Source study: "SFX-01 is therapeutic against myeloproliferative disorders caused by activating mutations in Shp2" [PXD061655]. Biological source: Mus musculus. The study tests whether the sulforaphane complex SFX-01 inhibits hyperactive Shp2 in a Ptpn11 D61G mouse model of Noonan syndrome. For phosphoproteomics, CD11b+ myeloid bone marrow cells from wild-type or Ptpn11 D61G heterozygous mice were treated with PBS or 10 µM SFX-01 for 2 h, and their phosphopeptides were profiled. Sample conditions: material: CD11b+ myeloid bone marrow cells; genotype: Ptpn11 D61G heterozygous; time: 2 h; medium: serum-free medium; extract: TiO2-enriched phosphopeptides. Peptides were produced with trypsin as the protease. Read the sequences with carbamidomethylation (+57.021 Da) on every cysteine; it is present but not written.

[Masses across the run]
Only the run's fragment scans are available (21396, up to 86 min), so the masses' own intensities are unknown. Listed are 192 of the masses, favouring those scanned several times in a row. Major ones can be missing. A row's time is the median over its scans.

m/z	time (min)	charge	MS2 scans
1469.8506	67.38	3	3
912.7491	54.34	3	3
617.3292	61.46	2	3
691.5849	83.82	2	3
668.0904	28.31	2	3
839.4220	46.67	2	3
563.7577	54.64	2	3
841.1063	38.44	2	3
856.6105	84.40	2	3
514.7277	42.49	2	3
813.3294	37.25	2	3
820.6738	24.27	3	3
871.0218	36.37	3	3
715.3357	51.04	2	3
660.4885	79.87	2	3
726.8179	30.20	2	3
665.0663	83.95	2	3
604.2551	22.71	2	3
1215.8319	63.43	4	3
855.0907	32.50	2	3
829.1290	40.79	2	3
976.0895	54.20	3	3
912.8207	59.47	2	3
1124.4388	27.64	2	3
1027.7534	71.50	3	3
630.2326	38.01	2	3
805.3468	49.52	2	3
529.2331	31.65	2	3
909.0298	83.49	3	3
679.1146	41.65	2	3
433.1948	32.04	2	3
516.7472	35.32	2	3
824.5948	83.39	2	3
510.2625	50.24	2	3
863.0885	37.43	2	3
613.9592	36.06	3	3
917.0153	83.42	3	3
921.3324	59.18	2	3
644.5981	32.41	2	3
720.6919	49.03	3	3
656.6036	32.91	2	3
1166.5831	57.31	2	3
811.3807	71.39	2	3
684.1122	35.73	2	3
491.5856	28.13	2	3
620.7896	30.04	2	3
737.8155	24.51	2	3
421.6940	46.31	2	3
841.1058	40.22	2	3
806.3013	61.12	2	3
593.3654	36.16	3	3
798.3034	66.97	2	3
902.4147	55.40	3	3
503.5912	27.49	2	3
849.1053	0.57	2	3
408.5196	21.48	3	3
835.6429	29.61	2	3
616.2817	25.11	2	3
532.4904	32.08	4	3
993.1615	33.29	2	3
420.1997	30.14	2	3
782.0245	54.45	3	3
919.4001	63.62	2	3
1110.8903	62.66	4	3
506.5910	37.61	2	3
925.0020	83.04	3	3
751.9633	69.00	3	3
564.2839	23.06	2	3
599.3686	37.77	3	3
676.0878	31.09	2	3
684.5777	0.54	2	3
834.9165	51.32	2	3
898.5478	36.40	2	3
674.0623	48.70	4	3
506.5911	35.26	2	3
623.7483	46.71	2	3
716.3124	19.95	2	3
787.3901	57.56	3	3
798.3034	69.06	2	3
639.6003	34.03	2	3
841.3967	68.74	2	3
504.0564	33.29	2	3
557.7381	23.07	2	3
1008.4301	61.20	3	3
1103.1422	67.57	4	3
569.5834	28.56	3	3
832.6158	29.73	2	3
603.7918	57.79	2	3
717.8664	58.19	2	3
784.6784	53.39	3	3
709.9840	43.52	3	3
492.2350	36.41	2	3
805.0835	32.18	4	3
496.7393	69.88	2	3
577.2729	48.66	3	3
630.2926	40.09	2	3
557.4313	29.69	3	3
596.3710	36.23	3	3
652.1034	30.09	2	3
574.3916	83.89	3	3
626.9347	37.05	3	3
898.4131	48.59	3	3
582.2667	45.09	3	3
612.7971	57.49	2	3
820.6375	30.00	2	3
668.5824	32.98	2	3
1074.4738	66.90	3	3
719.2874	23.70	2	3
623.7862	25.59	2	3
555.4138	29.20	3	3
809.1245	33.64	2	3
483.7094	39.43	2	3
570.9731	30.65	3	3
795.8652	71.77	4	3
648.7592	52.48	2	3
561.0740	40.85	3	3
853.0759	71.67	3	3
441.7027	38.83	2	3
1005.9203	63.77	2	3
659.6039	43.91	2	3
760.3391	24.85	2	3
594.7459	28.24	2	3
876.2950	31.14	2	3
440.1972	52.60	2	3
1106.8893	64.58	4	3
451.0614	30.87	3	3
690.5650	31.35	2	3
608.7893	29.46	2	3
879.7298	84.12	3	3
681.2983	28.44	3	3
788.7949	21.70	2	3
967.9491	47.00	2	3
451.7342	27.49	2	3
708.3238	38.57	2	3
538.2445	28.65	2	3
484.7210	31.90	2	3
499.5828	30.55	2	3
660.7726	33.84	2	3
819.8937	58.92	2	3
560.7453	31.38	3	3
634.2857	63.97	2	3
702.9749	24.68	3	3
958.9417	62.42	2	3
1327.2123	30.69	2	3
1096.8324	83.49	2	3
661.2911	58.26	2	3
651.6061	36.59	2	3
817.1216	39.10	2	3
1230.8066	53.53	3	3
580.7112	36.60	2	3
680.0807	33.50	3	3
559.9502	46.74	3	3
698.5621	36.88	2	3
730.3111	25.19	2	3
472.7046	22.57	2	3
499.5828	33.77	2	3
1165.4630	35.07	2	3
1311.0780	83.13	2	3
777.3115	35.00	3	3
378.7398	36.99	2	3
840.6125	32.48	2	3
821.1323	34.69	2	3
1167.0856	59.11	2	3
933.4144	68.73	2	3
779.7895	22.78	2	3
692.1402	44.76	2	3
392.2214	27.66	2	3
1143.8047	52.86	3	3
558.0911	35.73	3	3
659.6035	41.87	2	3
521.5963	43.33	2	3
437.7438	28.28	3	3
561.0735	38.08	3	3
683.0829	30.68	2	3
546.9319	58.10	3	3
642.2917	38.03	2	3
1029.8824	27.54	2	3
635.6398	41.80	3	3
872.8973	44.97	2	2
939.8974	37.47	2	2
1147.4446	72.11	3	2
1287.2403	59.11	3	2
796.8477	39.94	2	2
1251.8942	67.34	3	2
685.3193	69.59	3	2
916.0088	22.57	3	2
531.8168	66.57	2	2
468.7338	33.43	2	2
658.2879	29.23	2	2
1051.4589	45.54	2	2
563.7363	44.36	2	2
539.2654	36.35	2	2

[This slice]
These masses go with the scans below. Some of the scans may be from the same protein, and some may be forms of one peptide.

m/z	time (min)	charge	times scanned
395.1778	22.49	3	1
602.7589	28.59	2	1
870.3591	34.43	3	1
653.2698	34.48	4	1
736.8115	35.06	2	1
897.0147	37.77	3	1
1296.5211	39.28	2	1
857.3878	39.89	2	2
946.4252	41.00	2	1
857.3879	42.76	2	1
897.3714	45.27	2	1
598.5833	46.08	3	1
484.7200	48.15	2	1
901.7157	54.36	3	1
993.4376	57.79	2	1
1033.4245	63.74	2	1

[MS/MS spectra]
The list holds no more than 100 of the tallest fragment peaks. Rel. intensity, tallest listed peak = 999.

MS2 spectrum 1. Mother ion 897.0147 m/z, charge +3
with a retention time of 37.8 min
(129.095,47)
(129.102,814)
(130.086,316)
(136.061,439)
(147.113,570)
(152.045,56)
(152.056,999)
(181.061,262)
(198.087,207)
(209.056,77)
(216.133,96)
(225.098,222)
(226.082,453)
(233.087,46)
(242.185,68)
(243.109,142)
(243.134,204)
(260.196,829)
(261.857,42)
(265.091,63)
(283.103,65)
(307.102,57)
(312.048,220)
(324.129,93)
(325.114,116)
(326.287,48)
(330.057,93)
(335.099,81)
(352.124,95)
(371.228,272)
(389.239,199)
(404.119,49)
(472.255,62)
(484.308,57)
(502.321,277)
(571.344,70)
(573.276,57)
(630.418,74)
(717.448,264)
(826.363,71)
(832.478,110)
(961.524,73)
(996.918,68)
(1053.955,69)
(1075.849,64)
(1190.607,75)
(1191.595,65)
Best match: QNGSNDS[+79.9663]DRYS[+79.9663]DNDEDSKIELK
Assignment confidence: long shot, 25%
Next best: QNGS[+79.9663]NDS[+79.9663]DRYSDNDEDSKIELK, long shot, 20%; QNGS[+79.9663]NDSDRYS[+79.9663]DNDEDSKIELK, long shot, 20%; QNGSNDS[+79.9663]DRY[+79.9663]SDNDEDSKIELK, long shot, 10%; none of these, long shot, 25%
Protein: Lamina-associated polypeptide 2, isoforms beta/delta/epsilon/gamma (Tmpo, Q61029), if the peptide is right
Fragment assignments (best match): 129.102 (y_1-H2O); 130.086 (y_1-NH3); 147.113 (y_1); 216.133 (int. SK); 225.098 (b_2-H2O); 226.082 (b_2-NH3); 242.185 (y_2-H2O); 243.109 (b_2); 243.134 (int. IE); 260.196 (y_2); 283.103 (b_3-NH3); 371.228 (y_3-H2O); 389.239 (y_3); 472.255 (y_8-H2O(2+)); 484.308 (y_4-H2O); 502.321 (y_4); 630.418 (y_5); 717.448 (y_6); 832.478 (y_7); 961.524 (y_8)

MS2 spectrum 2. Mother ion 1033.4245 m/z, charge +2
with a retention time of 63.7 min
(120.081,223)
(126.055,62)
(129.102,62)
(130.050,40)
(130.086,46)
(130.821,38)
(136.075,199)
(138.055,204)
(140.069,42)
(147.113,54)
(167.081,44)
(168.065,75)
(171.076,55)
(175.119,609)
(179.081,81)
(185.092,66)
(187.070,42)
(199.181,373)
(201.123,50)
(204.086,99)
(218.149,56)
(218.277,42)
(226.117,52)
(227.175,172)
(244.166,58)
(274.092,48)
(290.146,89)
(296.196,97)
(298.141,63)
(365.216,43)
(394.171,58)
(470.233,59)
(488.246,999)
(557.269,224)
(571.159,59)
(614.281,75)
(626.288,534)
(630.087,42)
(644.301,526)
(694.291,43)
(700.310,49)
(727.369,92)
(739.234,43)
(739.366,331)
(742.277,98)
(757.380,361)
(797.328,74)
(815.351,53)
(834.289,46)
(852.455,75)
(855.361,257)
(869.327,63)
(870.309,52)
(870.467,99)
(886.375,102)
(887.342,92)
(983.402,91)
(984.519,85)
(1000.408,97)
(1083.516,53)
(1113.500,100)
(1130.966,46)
Best match: LLS[+79.9663]SSDDDANILSS[+79.9663]PTDR
Assignment confidence: toss-up, 60%
Next best: LLSSS[+79.9663]DDDANILSS[+79.9663]PTDR, long shot, 20%; LLSS[+79.9663]SDDDANILSS[+79.9663]PTDR, long shot, 15%
Protein: Mediator of RNA polymerase II transcription subunit 24 (Med24, Q99K74)
Fragment assignments (best match): 175.119 (y_1); 187.070 (int. DA); 199.181 (a_2); 201.123 (int. LS); 227.175 (b_2); 290.146 (y_2); 296.196 (b_3-H3PO4); 394.171 (b_3); 470.233 (y_4-H2O); 488.246 (y_4); 557.269 (y_5-H3PO4); 644.301 (y_6-H3PO4); 700.310 (b_7-H3PO4); 742.277 (y_6); 757.380 (y_7-H3PO4); 855.361 (y_7); 870.467 (y_8-H3PO4); 886.375 (b_9-H3PO4); 984.519 (y_9-H3PO4); 1113.500 (b_11-H3PO4)

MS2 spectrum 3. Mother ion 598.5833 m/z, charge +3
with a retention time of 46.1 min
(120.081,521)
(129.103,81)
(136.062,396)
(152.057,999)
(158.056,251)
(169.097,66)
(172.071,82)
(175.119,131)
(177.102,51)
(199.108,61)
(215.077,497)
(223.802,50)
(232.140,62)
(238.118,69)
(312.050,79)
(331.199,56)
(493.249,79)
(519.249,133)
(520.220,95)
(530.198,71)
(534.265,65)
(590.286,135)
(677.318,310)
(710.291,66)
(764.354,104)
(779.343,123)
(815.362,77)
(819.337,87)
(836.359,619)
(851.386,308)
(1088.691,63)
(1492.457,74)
Best match: S[+79.9663]ST[+79.9663]PLPTVSSSAENTR
Assignment confidence: long shot, 20%
Next best: SS[+79.9663]T[+79.9663]PLPTVSSSAENTR, long shot, 20%; SST[+79.9663]PLPT[+79.9663]VSSSAENTR, long shot, 15%; S[+79.9663]S[+79.9663]TPLPTVSSSAENTR, long shot, 10%; none of these, long shot, 35%
Protein: Lamina-associated polypeptide 2, isoforms beta/delta/epsilon/gamma (Tmpo, Q61029), if the peptide is right
Fragment assignments (best match): 175.119 (y_1); 519.249 (y_4); 590.286 (y_5); 677.318 (y_6); 764.354 (y_7); 851.386 (y_8)

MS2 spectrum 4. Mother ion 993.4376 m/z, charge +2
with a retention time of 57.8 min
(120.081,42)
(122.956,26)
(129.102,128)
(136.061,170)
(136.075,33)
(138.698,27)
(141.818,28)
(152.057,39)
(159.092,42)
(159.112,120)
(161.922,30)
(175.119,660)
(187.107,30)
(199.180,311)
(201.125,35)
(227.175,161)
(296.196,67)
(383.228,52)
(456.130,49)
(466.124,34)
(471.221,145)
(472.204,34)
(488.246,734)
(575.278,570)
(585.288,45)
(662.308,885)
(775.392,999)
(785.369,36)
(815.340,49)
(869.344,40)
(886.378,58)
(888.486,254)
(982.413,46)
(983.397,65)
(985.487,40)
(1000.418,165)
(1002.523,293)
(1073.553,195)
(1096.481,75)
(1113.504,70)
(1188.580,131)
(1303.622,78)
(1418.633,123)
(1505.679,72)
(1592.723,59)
Best match: LLS[+79.9663]SSDDDANILSSPTDR
Assignment confidence: very likely, 90%
Next best: LLSS[+79.9663]SDDDANILSSPTDR, long shot, 5%
Protein: Mediator of RNA polymerase II transcription subunit 24 (Med24, Q99K74)
Fragment assignments (best match): 175.119 (y_1); 199.180 (a_2); 201.125 (int. LS); 227.175 (b_2); 296.196 (b_3-H3PO4); 383.228 (b_4-H3PO4); 471.221 (y_4-NH3); 488.246 (y_4); 575.278 (y_5); 585.288 (b_6-H3PO4); 662.308 (y_6); 775.392 (y_7); 815.340 (b_8-H3PO4); 886.378 (b_9-H3PO4); 888.486 (y_8); 985.487 (y_9-NH3); 1000.418 (b_10-H3PO4); 1002.523 (y_9); 1073.553 (y_10); 1113.504 (b_11-H3PO4); 1188.580 (y_11); 1303.622 (y_12); 1418.633 (y_13); 1505.679 (y_14); 1592.723 (y_15)

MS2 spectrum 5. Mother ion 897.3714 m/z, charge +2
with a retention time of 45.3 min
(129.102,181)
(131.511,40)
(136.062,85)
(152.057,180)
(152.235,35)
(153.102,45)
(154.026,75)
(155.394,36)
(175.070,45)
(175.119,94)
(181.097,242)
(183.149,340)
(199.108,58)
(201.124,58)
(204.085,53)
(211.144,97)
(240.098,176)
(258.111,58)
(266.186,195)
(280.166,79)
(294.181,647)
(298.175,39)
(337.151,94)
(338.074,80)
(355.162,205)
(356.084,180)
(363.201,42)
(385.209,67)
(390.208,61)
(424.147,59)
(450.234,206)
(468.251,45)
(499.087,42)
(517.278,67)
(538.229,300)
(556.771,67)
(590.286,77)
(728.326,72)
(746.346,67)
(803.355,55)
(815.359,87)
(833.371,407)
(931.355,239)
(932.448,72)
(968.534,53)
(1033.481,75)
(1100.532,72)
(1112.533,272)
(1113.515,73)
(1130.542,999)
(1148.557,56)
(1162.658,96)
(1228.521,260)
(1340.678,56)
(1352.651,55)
Best match: SST[+79.9663]PLPTVSSS[+79.9663]AENTR
Assignment confidence: toss-up, 45%
Next best: SST[+79.9663]PLPTVSS[+79.9663]SAENTR, long shot, 30%; S[+79.9663]STPLPTVSSS[+79.9663]AENTR, long shot, 5%; none of these, long shot, 20%
Protein: Lamina-associated polypeptide 2, isoforms beta/delta/epsilon/gamma (Tmpo, Q61029), if the peptide is right
Fragment assignments (best match): 175.070 (b_2); 175.119 (y_1); 181.097 (int. PT-H2O); 183.149 (int. PL-CO); 199.108 (int. PT); 201.124 (int. TV); 211.144 (int. PL); 280.166 (int. PTV-H2O); 298.175 (int. PTV); 338.074 (b_3-H2O); 355.162 (b_4-H3PO4); 356.084 (b_3); 385.209 (int. PTVS); 390.208 (y_3); 590.286 (y_5); 746.346 (y_7-H3PO4); 833.371 (y_8-H3PO4); 931.355 (y_8); 932.448 (y_9-H3PO4); 1033.481 (y_10-H3PO4); 1130.542 (y_11-H3PO4); 1228.521 (y_11); 1340.678 (y_13-H3PO4)

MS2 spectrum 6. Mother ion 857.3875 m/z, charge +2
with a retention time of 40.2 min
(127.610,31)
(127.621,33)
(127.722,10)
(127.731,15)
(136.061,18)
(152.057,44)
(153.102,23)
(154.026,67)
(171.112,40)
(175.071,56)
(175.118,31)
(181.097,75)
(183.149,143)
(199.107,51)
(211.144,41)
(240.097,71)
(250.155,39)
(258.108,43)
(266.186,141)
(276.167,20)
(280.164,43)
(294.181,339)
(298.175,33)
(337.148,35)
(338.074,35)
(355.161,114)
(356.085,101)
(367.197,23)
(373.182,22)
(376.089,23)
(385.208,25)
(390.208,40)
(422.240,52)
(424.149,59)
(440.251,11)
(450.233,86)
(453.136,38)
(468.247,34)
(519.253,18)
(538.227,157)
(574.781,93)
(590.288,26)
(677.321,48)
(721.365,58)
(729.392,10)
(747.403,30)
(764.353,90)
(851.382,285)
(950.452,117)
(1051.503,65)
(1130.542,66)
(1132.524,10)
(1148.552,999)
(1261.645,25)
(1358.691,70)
Best match: SST[+79.9663]PLPTVSSSAENTR
Assignment confidence: near certain, 98%
Protein: Lamina-associated polypeptide 2, isoforms beta/delta/epsilon/gamma (Tmpo, Q61029)
Fragment assignments: 171.112 (int. PT-CO); 175.071 (b_2); 175.118 (y_1); 181.097 (int. PT-H2O); 183.149 (int. PL-CO); 199.107 (int. PT); 211.144 (int. PL); 258.108 (b_3-H3PO4); 276.167 (y_2); 280.164 (int. PTV-H2O); 298.175 (int. PTV); 338.074 (b_3-H2O); 355.161 (b_4-H3PO4); 356.085 (b_3); 373.182 (y_3-NH3); 385.208 (int. PTVS); 390.208 (y_3); 453.136 (b_4); 468.247 (b_5-H3PO4); 519.253 (y_4); 574.781 (y_11(2+)); 590.288 (y_5); 677.321 (y_6); 721.365 (y_14-H3PO4(2+)); 764.353 (y_7); 851.382 (y_8); 950.452 (y_9); 1051.503 (y_10); 1130.542 (y_11-H2O); 1148.552 (y_11); 1261.645 (y_12); 1358.691 (y_13)

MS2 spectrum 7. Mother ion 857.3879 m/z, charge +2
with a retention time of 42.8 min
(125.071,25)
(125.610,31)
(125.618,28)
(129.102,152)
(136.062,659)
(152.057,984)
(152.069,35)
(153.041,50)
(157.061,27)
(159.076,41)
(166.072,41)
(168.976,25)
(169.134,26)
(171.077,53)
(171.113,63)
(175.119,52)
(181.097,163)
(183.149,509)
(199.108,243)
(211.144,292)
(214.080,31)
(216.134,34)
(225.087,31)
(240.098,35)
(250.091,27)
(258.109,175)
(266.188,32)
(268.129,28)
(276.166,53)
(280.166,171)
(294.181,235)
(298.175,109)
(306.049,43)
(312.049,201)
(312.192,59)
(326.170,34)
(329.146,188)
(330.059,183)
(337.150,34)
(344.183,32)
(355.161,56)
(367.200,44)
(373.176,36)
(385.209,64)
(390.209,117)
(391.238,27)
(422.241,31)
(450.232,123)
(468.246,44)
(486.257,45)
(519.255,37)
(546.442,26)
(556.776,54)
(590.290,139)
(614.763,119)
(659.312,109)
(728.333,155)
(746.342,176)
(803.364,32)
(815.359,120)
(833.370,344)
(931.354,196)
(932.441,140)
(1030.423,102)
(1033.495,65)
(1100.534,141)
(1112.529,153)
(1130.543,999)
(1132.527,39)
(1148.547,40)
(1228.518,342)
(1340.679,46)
Same precursor as scan 6, but 3 min later. A modification may sit on another residue here, which would move the fragments between the two sites. Recurring here: that scan's y_1, y_2, y_3, y_4 and y_5.
Best match: SSTPLPTVSSS[+79.9663]AENTR
Assignment confidence: very likely, 90%
Next best: SSTPLPTVSS[+79.9663]SAENTR, long shot, 5%
Protein: Lamina-associated polypeptide 2, isoforms beta/delta/epsilon/gamma (Tmpo, Q61029)
Fragment assignments (best match): 157.061 (b_2-H2O); 175.119 (y_1); 258.109 (b_3-H2O); 276.166 (y_2); 280.166 (int. PTV-H2O); 294.181 (int. TPL-H2O); 298.175 (int. PTV); 312.192 (int. TPL); 355.161 (b_4-H2O); 373.176 (b_4); 385.209 (int. PTVS); 390.209 (y_3); 468.246 (b_5-H2O); 486.257 (b_5); 519.255 (y_4); 590.290 (y_5); 614.763 (y_11(2+)); 659.312 (y_6-H3PO4); 746.342 (y_7-H3PO4); 833.370 (y_8-H3PO4); 931.354 (y_8); 932.441 (y_9-H3PO4); 1030.423 (y_9); 1033.495 (y_10-H3PO4); 1130.543 (y_11-H3PO4); 1228.518 (y_11); 1340.679 (y_13-H3PO4)

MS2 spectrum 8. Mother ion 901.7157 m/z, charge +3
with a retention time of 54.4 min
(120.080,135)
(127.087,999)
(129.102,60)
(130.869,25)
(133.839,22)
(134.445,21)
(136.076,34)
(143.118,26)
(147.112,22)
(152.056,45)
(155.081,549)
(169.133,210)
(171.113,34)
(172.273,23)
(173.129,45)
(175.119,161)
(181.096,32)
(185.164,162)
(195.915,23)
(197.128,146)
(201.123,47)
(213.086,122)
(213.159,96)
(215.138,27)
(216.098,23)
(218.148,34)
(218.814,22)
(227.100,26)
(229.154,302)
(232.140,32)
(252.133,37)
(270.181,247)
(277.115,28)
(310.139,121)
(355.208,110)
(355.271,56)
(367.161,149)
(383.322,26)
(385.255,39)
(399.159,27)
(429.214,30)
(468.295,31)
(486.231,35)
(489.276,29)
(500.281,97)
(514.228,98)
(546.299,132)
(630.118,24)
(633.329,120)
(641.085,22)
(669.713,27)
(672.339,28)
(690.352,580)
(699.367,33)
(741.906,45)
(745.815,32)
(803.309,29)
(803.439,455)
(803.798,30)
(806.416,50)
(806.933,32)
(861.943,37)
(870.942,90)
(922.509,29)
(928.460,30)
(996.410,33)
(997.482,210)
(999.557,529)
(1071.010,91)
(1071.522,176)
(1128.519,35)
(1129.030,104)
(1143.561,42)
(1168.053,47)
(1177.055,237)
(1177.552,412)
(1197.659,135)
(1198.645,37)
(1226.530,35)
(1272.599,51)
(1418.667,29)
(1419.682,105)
Best match: GPPDFS[+79.9663]S[+79.9663]DEEREPTPVLGSGASVGR
Assignment confidence: near certain, 99%
Protein: Lamina-associated polypeptide 2, isoforms beta/delta/epsilon/gamma (Tmpo, Q61029)
Fragment assignments: 120.080 (immonium F); 127.087 (a_2); 143.118 (int. LG-CO); 155.081 (b_2); 169.133 (int. PV-CO); 171.113 (int. LG); 175.119 (y_1); 185.164 (int. VL-CO); 197.128 (int. PV); 213.086 (int. PD); 213.159 (int. VL); 216.098 (int. SGA); 227.100 (int. EP); 232.140 (y_2); 252.133 (b_3); 270.181 (int. VLG); 310.139 (int. PPD); 367.161 (b_4); 486.231 (a_5); 489.276 (y_5); 500.281 (y_11(2+)); 514.228 (b_5); 546.299 (y_6); 633.329 (y_7); 672.339 (y_8-H2O); 690.352 (y_8); 741.906 (y_15(2+)); 803.439 (y_9); 803.798 (b_14-H3PO4(2+)); 806.416 (y_16(2+)); 861.943 (y_17-H2O(2+)); 870.942 (y_17(2+)); 928.460 (y_18(2+)); 999.557 (y_11); 1197.659 (y_13)

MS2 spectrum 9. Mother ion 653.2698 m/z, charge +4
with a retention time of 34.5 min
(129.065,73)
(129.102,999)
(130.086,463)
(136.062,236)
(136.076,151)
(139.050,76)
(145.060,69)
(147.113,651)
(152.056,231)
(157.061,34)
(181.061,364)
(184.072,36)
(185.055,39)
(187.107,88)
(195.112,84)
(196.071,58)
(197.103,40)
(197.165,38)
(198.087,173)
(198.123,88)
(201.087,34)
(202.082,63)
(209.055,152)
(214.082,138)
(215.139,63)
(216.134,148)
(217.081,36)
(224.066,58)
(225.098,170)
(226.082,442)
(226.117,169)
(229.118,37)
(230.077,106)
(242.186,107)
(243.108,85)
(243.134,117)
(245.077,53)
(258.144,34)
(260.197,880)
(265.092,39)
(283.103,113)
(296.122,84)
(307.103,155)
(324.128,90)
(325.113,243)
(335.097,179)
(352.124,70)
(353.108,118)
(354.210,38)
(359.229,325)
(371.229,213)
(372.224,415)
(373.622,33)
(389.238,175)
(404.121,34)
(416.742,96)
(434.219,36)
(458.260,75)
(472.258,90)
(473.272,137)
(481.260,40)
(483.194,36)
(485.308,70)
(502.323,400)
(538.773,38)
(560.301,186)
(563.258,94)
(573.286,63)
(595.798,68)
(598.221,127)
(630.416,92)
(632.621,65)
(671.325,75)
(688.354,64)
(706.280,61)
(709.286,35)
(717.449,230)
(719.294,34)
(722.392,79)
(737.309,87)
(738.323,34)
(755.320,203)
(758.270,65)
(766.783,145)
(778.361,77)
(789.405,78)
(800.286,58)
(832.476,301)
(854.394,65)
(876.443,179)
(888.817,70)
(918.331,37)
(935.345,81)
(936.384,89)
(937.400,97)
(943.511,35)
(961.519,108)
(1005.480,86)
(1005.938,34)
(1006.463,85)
Best match: QNGS[+79.9663]NDSDRYSDNDEDSKIELK via the M+1 peak
Assignment confidence: toss-up, 55%
Next best: QNGSNDS[+79.9663]DRYSDNDEDSKIELK via the M+1 peak, long shot, 30%; QNGSNDSDRYS[+79.9663]DNDEDSKIELK via the M+1 peak, long shot, 10%
Protein: Lamina-associated polypeptide 2, isoforms beta/delta/epsilon/gamma (Tmpo, Q61029)
Fragment assignments (best match): 129.102 (y_1-H2O); 130.086 (y_1-NH3); 136.076 (immonium Y); 147.113 (y_1); 198.123 (int. SK-H2O); 202.082 (int. ND-CO); 215.139 (int. IE-CO); 216.134 (int. SK); 217.081 (int. DE-CO); 225.098 (b_2-H2O); 226.082 (b_2-NH3); 230.077 (int. ND); 242.186 (y_2-H2O); 243.108 (b_2); 243.134 (int. IE); 245.077 (int. DE); 260.197 (y_2); 283.103 (b_3-NH3); 359.229 (y_6(2+)); 371.229 (y_3-H2O); 389.238 (y_3); 416.742 (y_7(2+)); 458.260 (int. SKIE); 472.258 (y_8-H2O(2+)); 481.260 (y_8(2+)); 483.194 (b_5-H3PO4); 502.323 (y_4); 538.773 (y_9(2+)); 595.798 (y_10(2+)); 598.221 (b_6-H3PO4); 630.416 (y_5); 717.449 (y_6); 778.361 (y_13(2+)); 800.286 (b_8-H3PO4); 832.476 (y_7); 943.511 (y_8-H2O); 961.519 (y_8); 1005.938 (y_17-H2O(2+))

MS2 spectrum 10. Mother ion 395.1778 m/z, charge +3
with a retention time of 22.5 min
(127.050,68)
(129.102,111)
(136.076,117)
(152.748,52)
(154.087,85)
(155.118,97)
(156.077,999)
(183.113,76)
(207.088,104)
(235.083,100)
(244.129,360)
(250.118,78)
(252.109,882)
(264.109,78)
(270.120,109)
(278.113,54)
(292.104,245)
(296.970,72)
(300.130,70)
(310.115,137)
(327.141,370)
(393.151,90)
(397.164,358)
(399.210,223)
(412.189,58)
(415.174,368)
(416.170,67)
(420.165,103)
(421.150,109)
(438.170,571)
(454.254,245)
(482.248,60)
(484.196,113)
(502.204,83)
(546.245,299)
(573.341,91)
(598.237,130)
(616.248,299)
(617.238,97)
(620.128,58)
Best match: unidentified

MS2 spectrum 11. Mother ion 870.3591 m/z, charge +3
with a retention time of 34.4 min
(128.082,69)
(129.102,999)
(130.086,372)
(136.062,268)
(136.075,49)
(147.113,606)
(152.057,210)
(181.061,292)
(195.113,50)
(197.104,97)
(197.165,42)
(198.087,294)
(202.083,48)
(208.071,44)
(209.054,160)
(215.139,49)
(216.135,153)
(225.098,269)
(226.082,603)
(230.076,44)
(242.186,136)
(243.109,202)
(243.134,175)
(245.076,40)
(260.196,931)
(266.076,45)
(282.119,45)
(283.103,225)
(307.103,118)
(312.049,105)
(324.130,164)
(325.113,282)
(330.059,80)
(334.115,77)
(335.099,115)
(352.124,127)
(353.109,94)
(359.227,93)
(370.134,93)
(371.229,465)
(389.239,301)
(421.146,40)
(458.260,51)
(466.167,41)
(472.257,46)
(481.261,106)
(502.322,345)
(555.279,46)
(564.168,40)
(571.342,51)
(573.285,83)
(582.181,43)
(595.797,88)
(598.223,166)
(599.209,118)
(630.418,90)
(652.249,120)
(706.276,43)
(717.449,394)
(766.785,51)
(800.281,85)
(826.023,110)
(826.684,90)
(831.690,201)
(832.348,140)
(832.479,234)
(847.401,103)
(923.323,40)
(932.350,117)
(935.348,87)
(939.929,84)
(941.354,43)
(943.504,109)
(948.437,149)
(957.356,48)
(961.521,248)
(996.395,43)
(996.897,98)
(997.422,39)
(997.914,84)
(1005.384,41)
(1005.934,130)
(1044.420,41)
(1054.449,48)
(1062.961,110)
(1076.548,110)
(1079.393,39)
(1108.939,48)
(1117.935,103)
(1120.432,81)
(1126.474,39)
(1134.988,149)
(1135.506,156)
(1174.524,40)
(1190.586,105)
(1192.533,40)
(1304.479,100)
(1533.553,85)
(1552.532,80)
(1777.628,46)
Best match: QNGSNDSDRYS[+79.9663]DNDEDSKIELK
Assignment confidence: very likely, 95%
Protein: Lamina-associated polypeptide 2, isoforms beta/delta/epsilon/gamma (Tmpo, Q61029)
Fragment assignments: 129.102 (y_1-H2O); 130.086 (y_1-NH3); 136.075 (immonium Y); 147.113 (y_1); 202.083 (int. SN); 215.139 (int. IE-CO); 216.135 (int. SK); 225.098 (b_2-H2O); 226.082 (b_2-NH3); 230.076 (int. ND); 242.186 (y_2-H2O); 243.109 (b_2); 243.134 (int. IE); 245.076 (int. DE); 260.196 (y_2); 282.119 (b_3-H2O); 283.103 (b_3-NH3); 359.227 (y_6(2+)); 370.134 (b_4-NH3); 371.229 (y_3-H2O); 389.239 (y_3); 458.260 (int. SKIE); 472.257 (y_8-H2O(2+)); 481.261 (y_8(2+)); 502.322 (y_4); 595.797 (y_10(2+)); 598.223 (b_6-H2O); 599.209 (b_6-NH3); 630.418 (y_5); 717.449 (y_6); 800.281 (b_8-H2O); 832.479 (y_7); 847.401 (y_14-H3PO4(2+)); 943.504 (y_8-H2O); 948.437 (y_16-H3PO4(2+)); 957.356 (b_9-NH3); 961.521 (y_8); 997.422 (y_16(2+)); 1005.384 (b_18-H3PO4(2+)); 1005.934 (y_17-H3PO4(2+)); 1062.961 (y_18-H3PO4(2+)); 1076.548 (y_9); 1120.432 (b_10-NH3); 1134.988 (y_20-H3PO4(2+)); 1190.586 (y_10)

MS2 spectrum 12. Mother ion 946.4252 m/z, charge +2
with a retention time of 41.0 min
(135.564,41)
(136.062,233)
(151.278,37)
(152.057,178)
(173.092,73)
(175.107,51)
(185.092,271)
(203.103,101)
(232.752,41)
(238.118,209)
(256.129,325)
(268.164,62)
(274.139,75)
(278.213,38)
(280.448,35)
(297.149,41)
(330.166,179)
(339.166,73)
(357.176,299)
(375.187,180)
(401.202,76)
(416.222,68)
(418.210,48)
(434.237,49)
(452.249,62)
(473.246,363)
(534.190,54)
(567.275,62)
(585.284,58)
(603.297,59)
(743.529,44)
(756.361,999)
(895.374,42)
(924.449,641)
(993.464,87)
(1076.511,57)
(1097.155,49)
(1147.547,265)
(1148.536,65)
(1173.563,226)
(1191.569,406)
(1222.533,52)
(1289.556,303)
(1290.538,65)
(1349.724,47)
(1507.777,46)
Best match: TTATLDPTS[+79.9663]PAPGEGPSGR
Assignment confidence: near certain, 98%
Protein: TCF3 fusion partner homolog (Tfpt, Q3U1J1)
Fragment assignments: 173.092 (int. TA); 175.107 (a_2); 185.092 (b_2-H2O); 203.103 (b_2); 256.129 (b_3-H2O); 274.139 (b_3); 330.166 (int. TLD); 357.176 (b_4-H2O); 375.187 (b_4); 401.202 (int. ATLD); 416.222 (y_4); 473.246 (y_5); 534.190 (int. PTS[+79.9663]PA); 585.284 (b_6-H2O); 603.297 (b_6); 756.361 (y_8); 924.449 (y_10); 993.464 (y_11-H3PO4); 1191.569 (y_13-H3PO4); 1289.556 (y_13)

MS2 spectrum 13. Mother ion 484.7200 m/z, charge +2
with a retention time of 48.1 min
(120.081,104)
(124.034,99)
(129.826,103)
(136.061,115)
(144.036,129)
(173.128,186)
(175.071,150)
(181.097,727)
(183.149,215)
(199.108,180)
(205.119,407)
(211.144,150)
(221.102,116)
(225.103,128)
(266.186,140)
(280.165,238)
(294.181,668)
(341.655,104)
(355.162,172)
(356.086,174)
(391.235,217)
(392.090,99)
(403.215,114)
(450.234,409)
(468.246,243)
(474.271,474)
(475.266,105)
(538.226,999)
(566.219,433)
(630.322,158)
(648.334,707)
Compared with scan 6, the neutral mass is about 745.34 Da lighter. The peaks in common include scan 6's b_2 and b_3. Shifted by that mass: scan 6's y_9 to 205.119 (y_2 here), y_11 to 403.215 (y_4 here).
Best match: SST[+79.9663]PLPTVS
Assignment confidence: very likely, 90%
Protein: Lamina-associated polypeptide 2, isoforms beta/delta/epsilon/gamma (Tmpo, Q61029)
Fragment assignments: 175.071 (b_2); 205.119 (y_2); 355.162 (b_4-H3PO4); 356.086 (b_3); 403.215 (y_4); 468.246 (b_5-H3PO4); 538.226 (a_5); 566.219 (b_5)

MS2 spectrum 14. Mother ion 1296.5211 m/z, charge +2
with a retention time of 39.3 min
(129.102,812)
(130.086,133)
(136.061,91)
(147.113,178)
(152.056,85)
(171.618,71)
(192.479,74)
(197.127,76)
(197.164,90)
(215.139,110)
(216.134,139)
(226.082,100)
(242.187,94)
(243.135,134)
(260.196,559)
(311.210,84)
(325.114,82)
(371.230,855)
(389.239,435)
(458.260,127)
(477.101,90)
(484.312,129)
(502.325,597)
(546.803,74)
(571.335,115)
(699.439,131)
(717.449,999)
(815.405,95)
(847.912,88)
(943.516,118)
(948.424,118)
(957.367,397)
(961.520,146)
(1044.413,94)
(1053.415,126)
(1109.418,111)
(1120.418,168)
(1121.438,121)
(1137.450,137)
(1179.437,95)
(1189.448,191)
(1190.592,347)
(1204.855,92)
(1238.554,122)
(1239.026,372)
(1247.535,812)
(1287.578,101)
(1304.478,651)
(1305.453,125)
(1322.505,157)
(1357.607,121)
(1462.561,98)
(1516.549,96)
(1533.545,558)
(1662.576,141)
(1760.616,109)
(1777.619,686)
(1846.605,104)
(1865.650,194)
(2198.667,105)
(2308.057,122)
Against scan 11, the neutral mass is about 17.03 Da lighter. Shared peaks include that scan's y_1, y_2, y_3, y_4, y_6, y_8 and y_10. Shifted by that mass: that scan's b_2 to 226.082.
Best match: [-17.0265]-QNGSNDSDRYS[+79.9663]DNDEDSKIELK
Assignment confidence: very likely, 95%
Protein: Lamina-associated polypeptide 2, isoforms beta/delta/epsilon/gamma (Tmpo, Q61029)
Fragment assignments: 129.102 (y_1-H2O); 130.086 (y_1-NH3); 147.113 (y_1); 215.139 (int. IE-CO); 216.134 (int. SK); 226.082 (b_2); 242.187 (y_2-H2O); 243.135 (int. IE); 260.196 (y_2); 371.230 (y_3-H2O); 389.239 (y_3); 458.260 (int. SKIE); 484.312 (y_4-H2O); 502.325 (y_4); 699.439 (y_6-H2O); 717.449 (y_6); 943.516 (y_8-H2O); 948.424 (y_16-H3PO4(2+)); 957.367 (b_9); 961.520 (y_8); 1053.415 (b_19-H3PO4(2+)); 1120.418 (b_10); 1189.448 (b_11-H3PO4); 1190.592 (y_10); 1247.535 (parent-H3PO4(2+)); 1304.478 (b_12-H3PO4); 1533.545 (b_14-H3PO4); 1662.576 (b_15-H3PO4); 1777.619 (b_16-H3PO4)

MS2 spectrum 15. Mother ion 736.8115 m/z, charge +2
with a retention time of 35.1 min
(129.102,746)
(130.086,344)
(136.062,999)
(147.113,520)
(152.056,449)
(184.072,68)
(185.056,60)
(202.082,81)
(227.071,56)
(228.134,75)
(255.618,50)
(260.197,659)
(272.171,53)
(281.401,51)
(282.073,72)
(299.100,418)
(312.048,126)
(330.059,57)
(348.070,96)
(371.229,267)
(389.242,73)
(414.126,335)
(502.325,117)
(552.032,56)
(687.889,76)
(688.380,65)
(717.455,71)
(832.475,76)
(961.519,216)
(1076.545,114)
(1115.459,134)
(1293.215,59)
Compared with scan 11, this peptide measures about 1136.45 Da lighter. Recurring here: that scan's y_1, y_2, y_3, y_4, y_6, y_7, y_8 and y_9.
Best match: S[+79.9663]DNDEDSKIELK
Assignment confidence: near certain, 99%
Protein: Lamina-associated polypeptide 2, isoforms beta/delta/epsilon/gamma (Tmpo, Q61029)
Fragment assignments: 129.102 (y_1-H2O); 130.086 (y_1-NH3); 147.113 (y_1); 185.056 (b_2-H3PO4); 260.197 (y_2); 299.100 (b_3-H3PO4); 371.229 (y_3-H2O); 389.242 (y_3); 414.126 (b_4-H3PO4); 502.325 (y_4); 717.455 (y_6); 832.475 (y_7); 961.519 (y_8); 1076.545 (y_9); 1115.459 (b_10-H3PO4)

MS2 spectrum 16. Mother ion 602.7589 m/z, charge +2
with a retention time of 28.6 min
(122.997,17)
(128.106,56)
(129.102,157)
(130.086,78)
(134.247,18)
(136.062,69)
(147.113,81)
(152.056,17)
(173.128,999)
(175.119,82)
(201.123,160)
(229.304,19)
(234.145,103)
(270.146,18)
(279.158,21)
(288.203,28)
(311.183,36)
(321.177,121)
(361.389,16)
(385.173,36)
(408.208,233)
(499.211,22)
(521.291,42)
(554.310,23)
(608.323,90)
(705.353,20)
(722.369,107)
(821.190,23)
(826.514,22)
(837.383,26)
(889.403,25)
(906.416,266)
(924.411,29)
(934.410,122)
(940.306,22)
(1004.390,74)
Best match: TVS[+79.9663]DNSLSSSK
Assignment confidence: near certain, 99%
Protein: Formin-binding protein 1 (Fnbp1, Q80TY0)
Fragment assignments: 129.102 (y_1-H2O); 130.086 (y_1-NH3); 147.113 (y_1); 173.128 (a_2); 201.123 (b_2); 234.145 (y_2); 270.146 (b_3-H3PO4); 321.177 (y_3); 385.173 (b_4-H3PO4); 408.208 (y_4); 499.211 (b_5-H3PO4); 521.291 (y_5); 608.323 (y_6); 722.369 (y_7); 906.416 (y_9-H3PO4); 1004.390 (y_9)

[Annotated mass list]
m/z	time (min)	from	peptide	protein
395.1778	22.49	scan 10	unassigned	-
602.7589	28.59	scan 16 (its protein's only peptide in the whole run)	TVS[+79.9663]DNSLSSSK	Fnbp1 (rests on one peptide)
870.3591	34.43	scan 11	QNGSNDSDRYS[+79.9663]DNDEDSKIELK	Tmpo
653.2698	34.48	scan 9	QNGS[+79.9663]NDSDRYSDNDEDSKIELK via the M+1 peak (site uncertain)	Tmpo
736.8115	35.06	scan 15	S[+79.9663]DNDEDSKIELK	Tmpo
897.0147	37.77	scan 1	QNGSNDS[+79.9663]DRYS[+79.9663]DNDEDSKIELK (only a guess)	Tmpo, if the peptide is right
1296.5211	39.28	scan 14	[-17.0265]-QNGSNDSDRYS[+79.9663]DNDEDSKIELK	Tmpo
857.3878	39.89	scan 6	SST[+79.9663]PLPTVSSSAENTR	Tmpo
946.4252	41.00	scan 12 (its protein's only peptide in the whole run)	TTATLDPTS[+79.9663]PAPGEGPSGR	Tfpt (rests on one peptide)
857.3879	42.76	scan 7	SSTPLPTVSSS[+79.9663]AENTR (site uncertain)	Tmpo
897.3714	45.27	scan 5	SST[+79.9663]PLPTVSSS[+79.9663]AENTR (only a guess)	Tmpo, if the peptide is right
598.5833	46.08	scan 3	S[+79.9663]ST[+79.9663]PLPTVSSSAENTR (only a guess)	Tmpo, if the peptide is right
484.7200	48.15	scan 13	SST[+79.9663]PLPTVS	Tmpo
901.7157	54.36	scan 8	GPPDFS[+79.9663]S[+79.9663]DEEREPTPVLGSGASVGR	Tmpo
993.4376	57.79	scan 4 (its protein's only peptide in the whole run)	LLS[+79.9663]SSDDDANILSSPTDR (site uncertain)	Med24 (rests on one peptide)
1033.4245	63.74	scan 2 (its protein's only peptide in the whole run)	LLS[+79.9663]SSDDDANILSS[+79.9663]PTDR (site uncertain)	Med24 (rests on one peptide)

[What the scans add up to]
- Scans 6, 7, 8, 9, 11, 13, 14 and 15: 5 peptides of Lamina-associated polypeptide 2, isoforms beta/delta/epsilon/gamma (Tmpo, Q61029). These scans cover residues 61-85 and 157-194 of its 452 residues. Scans 1, 3 and 5 may belong here too.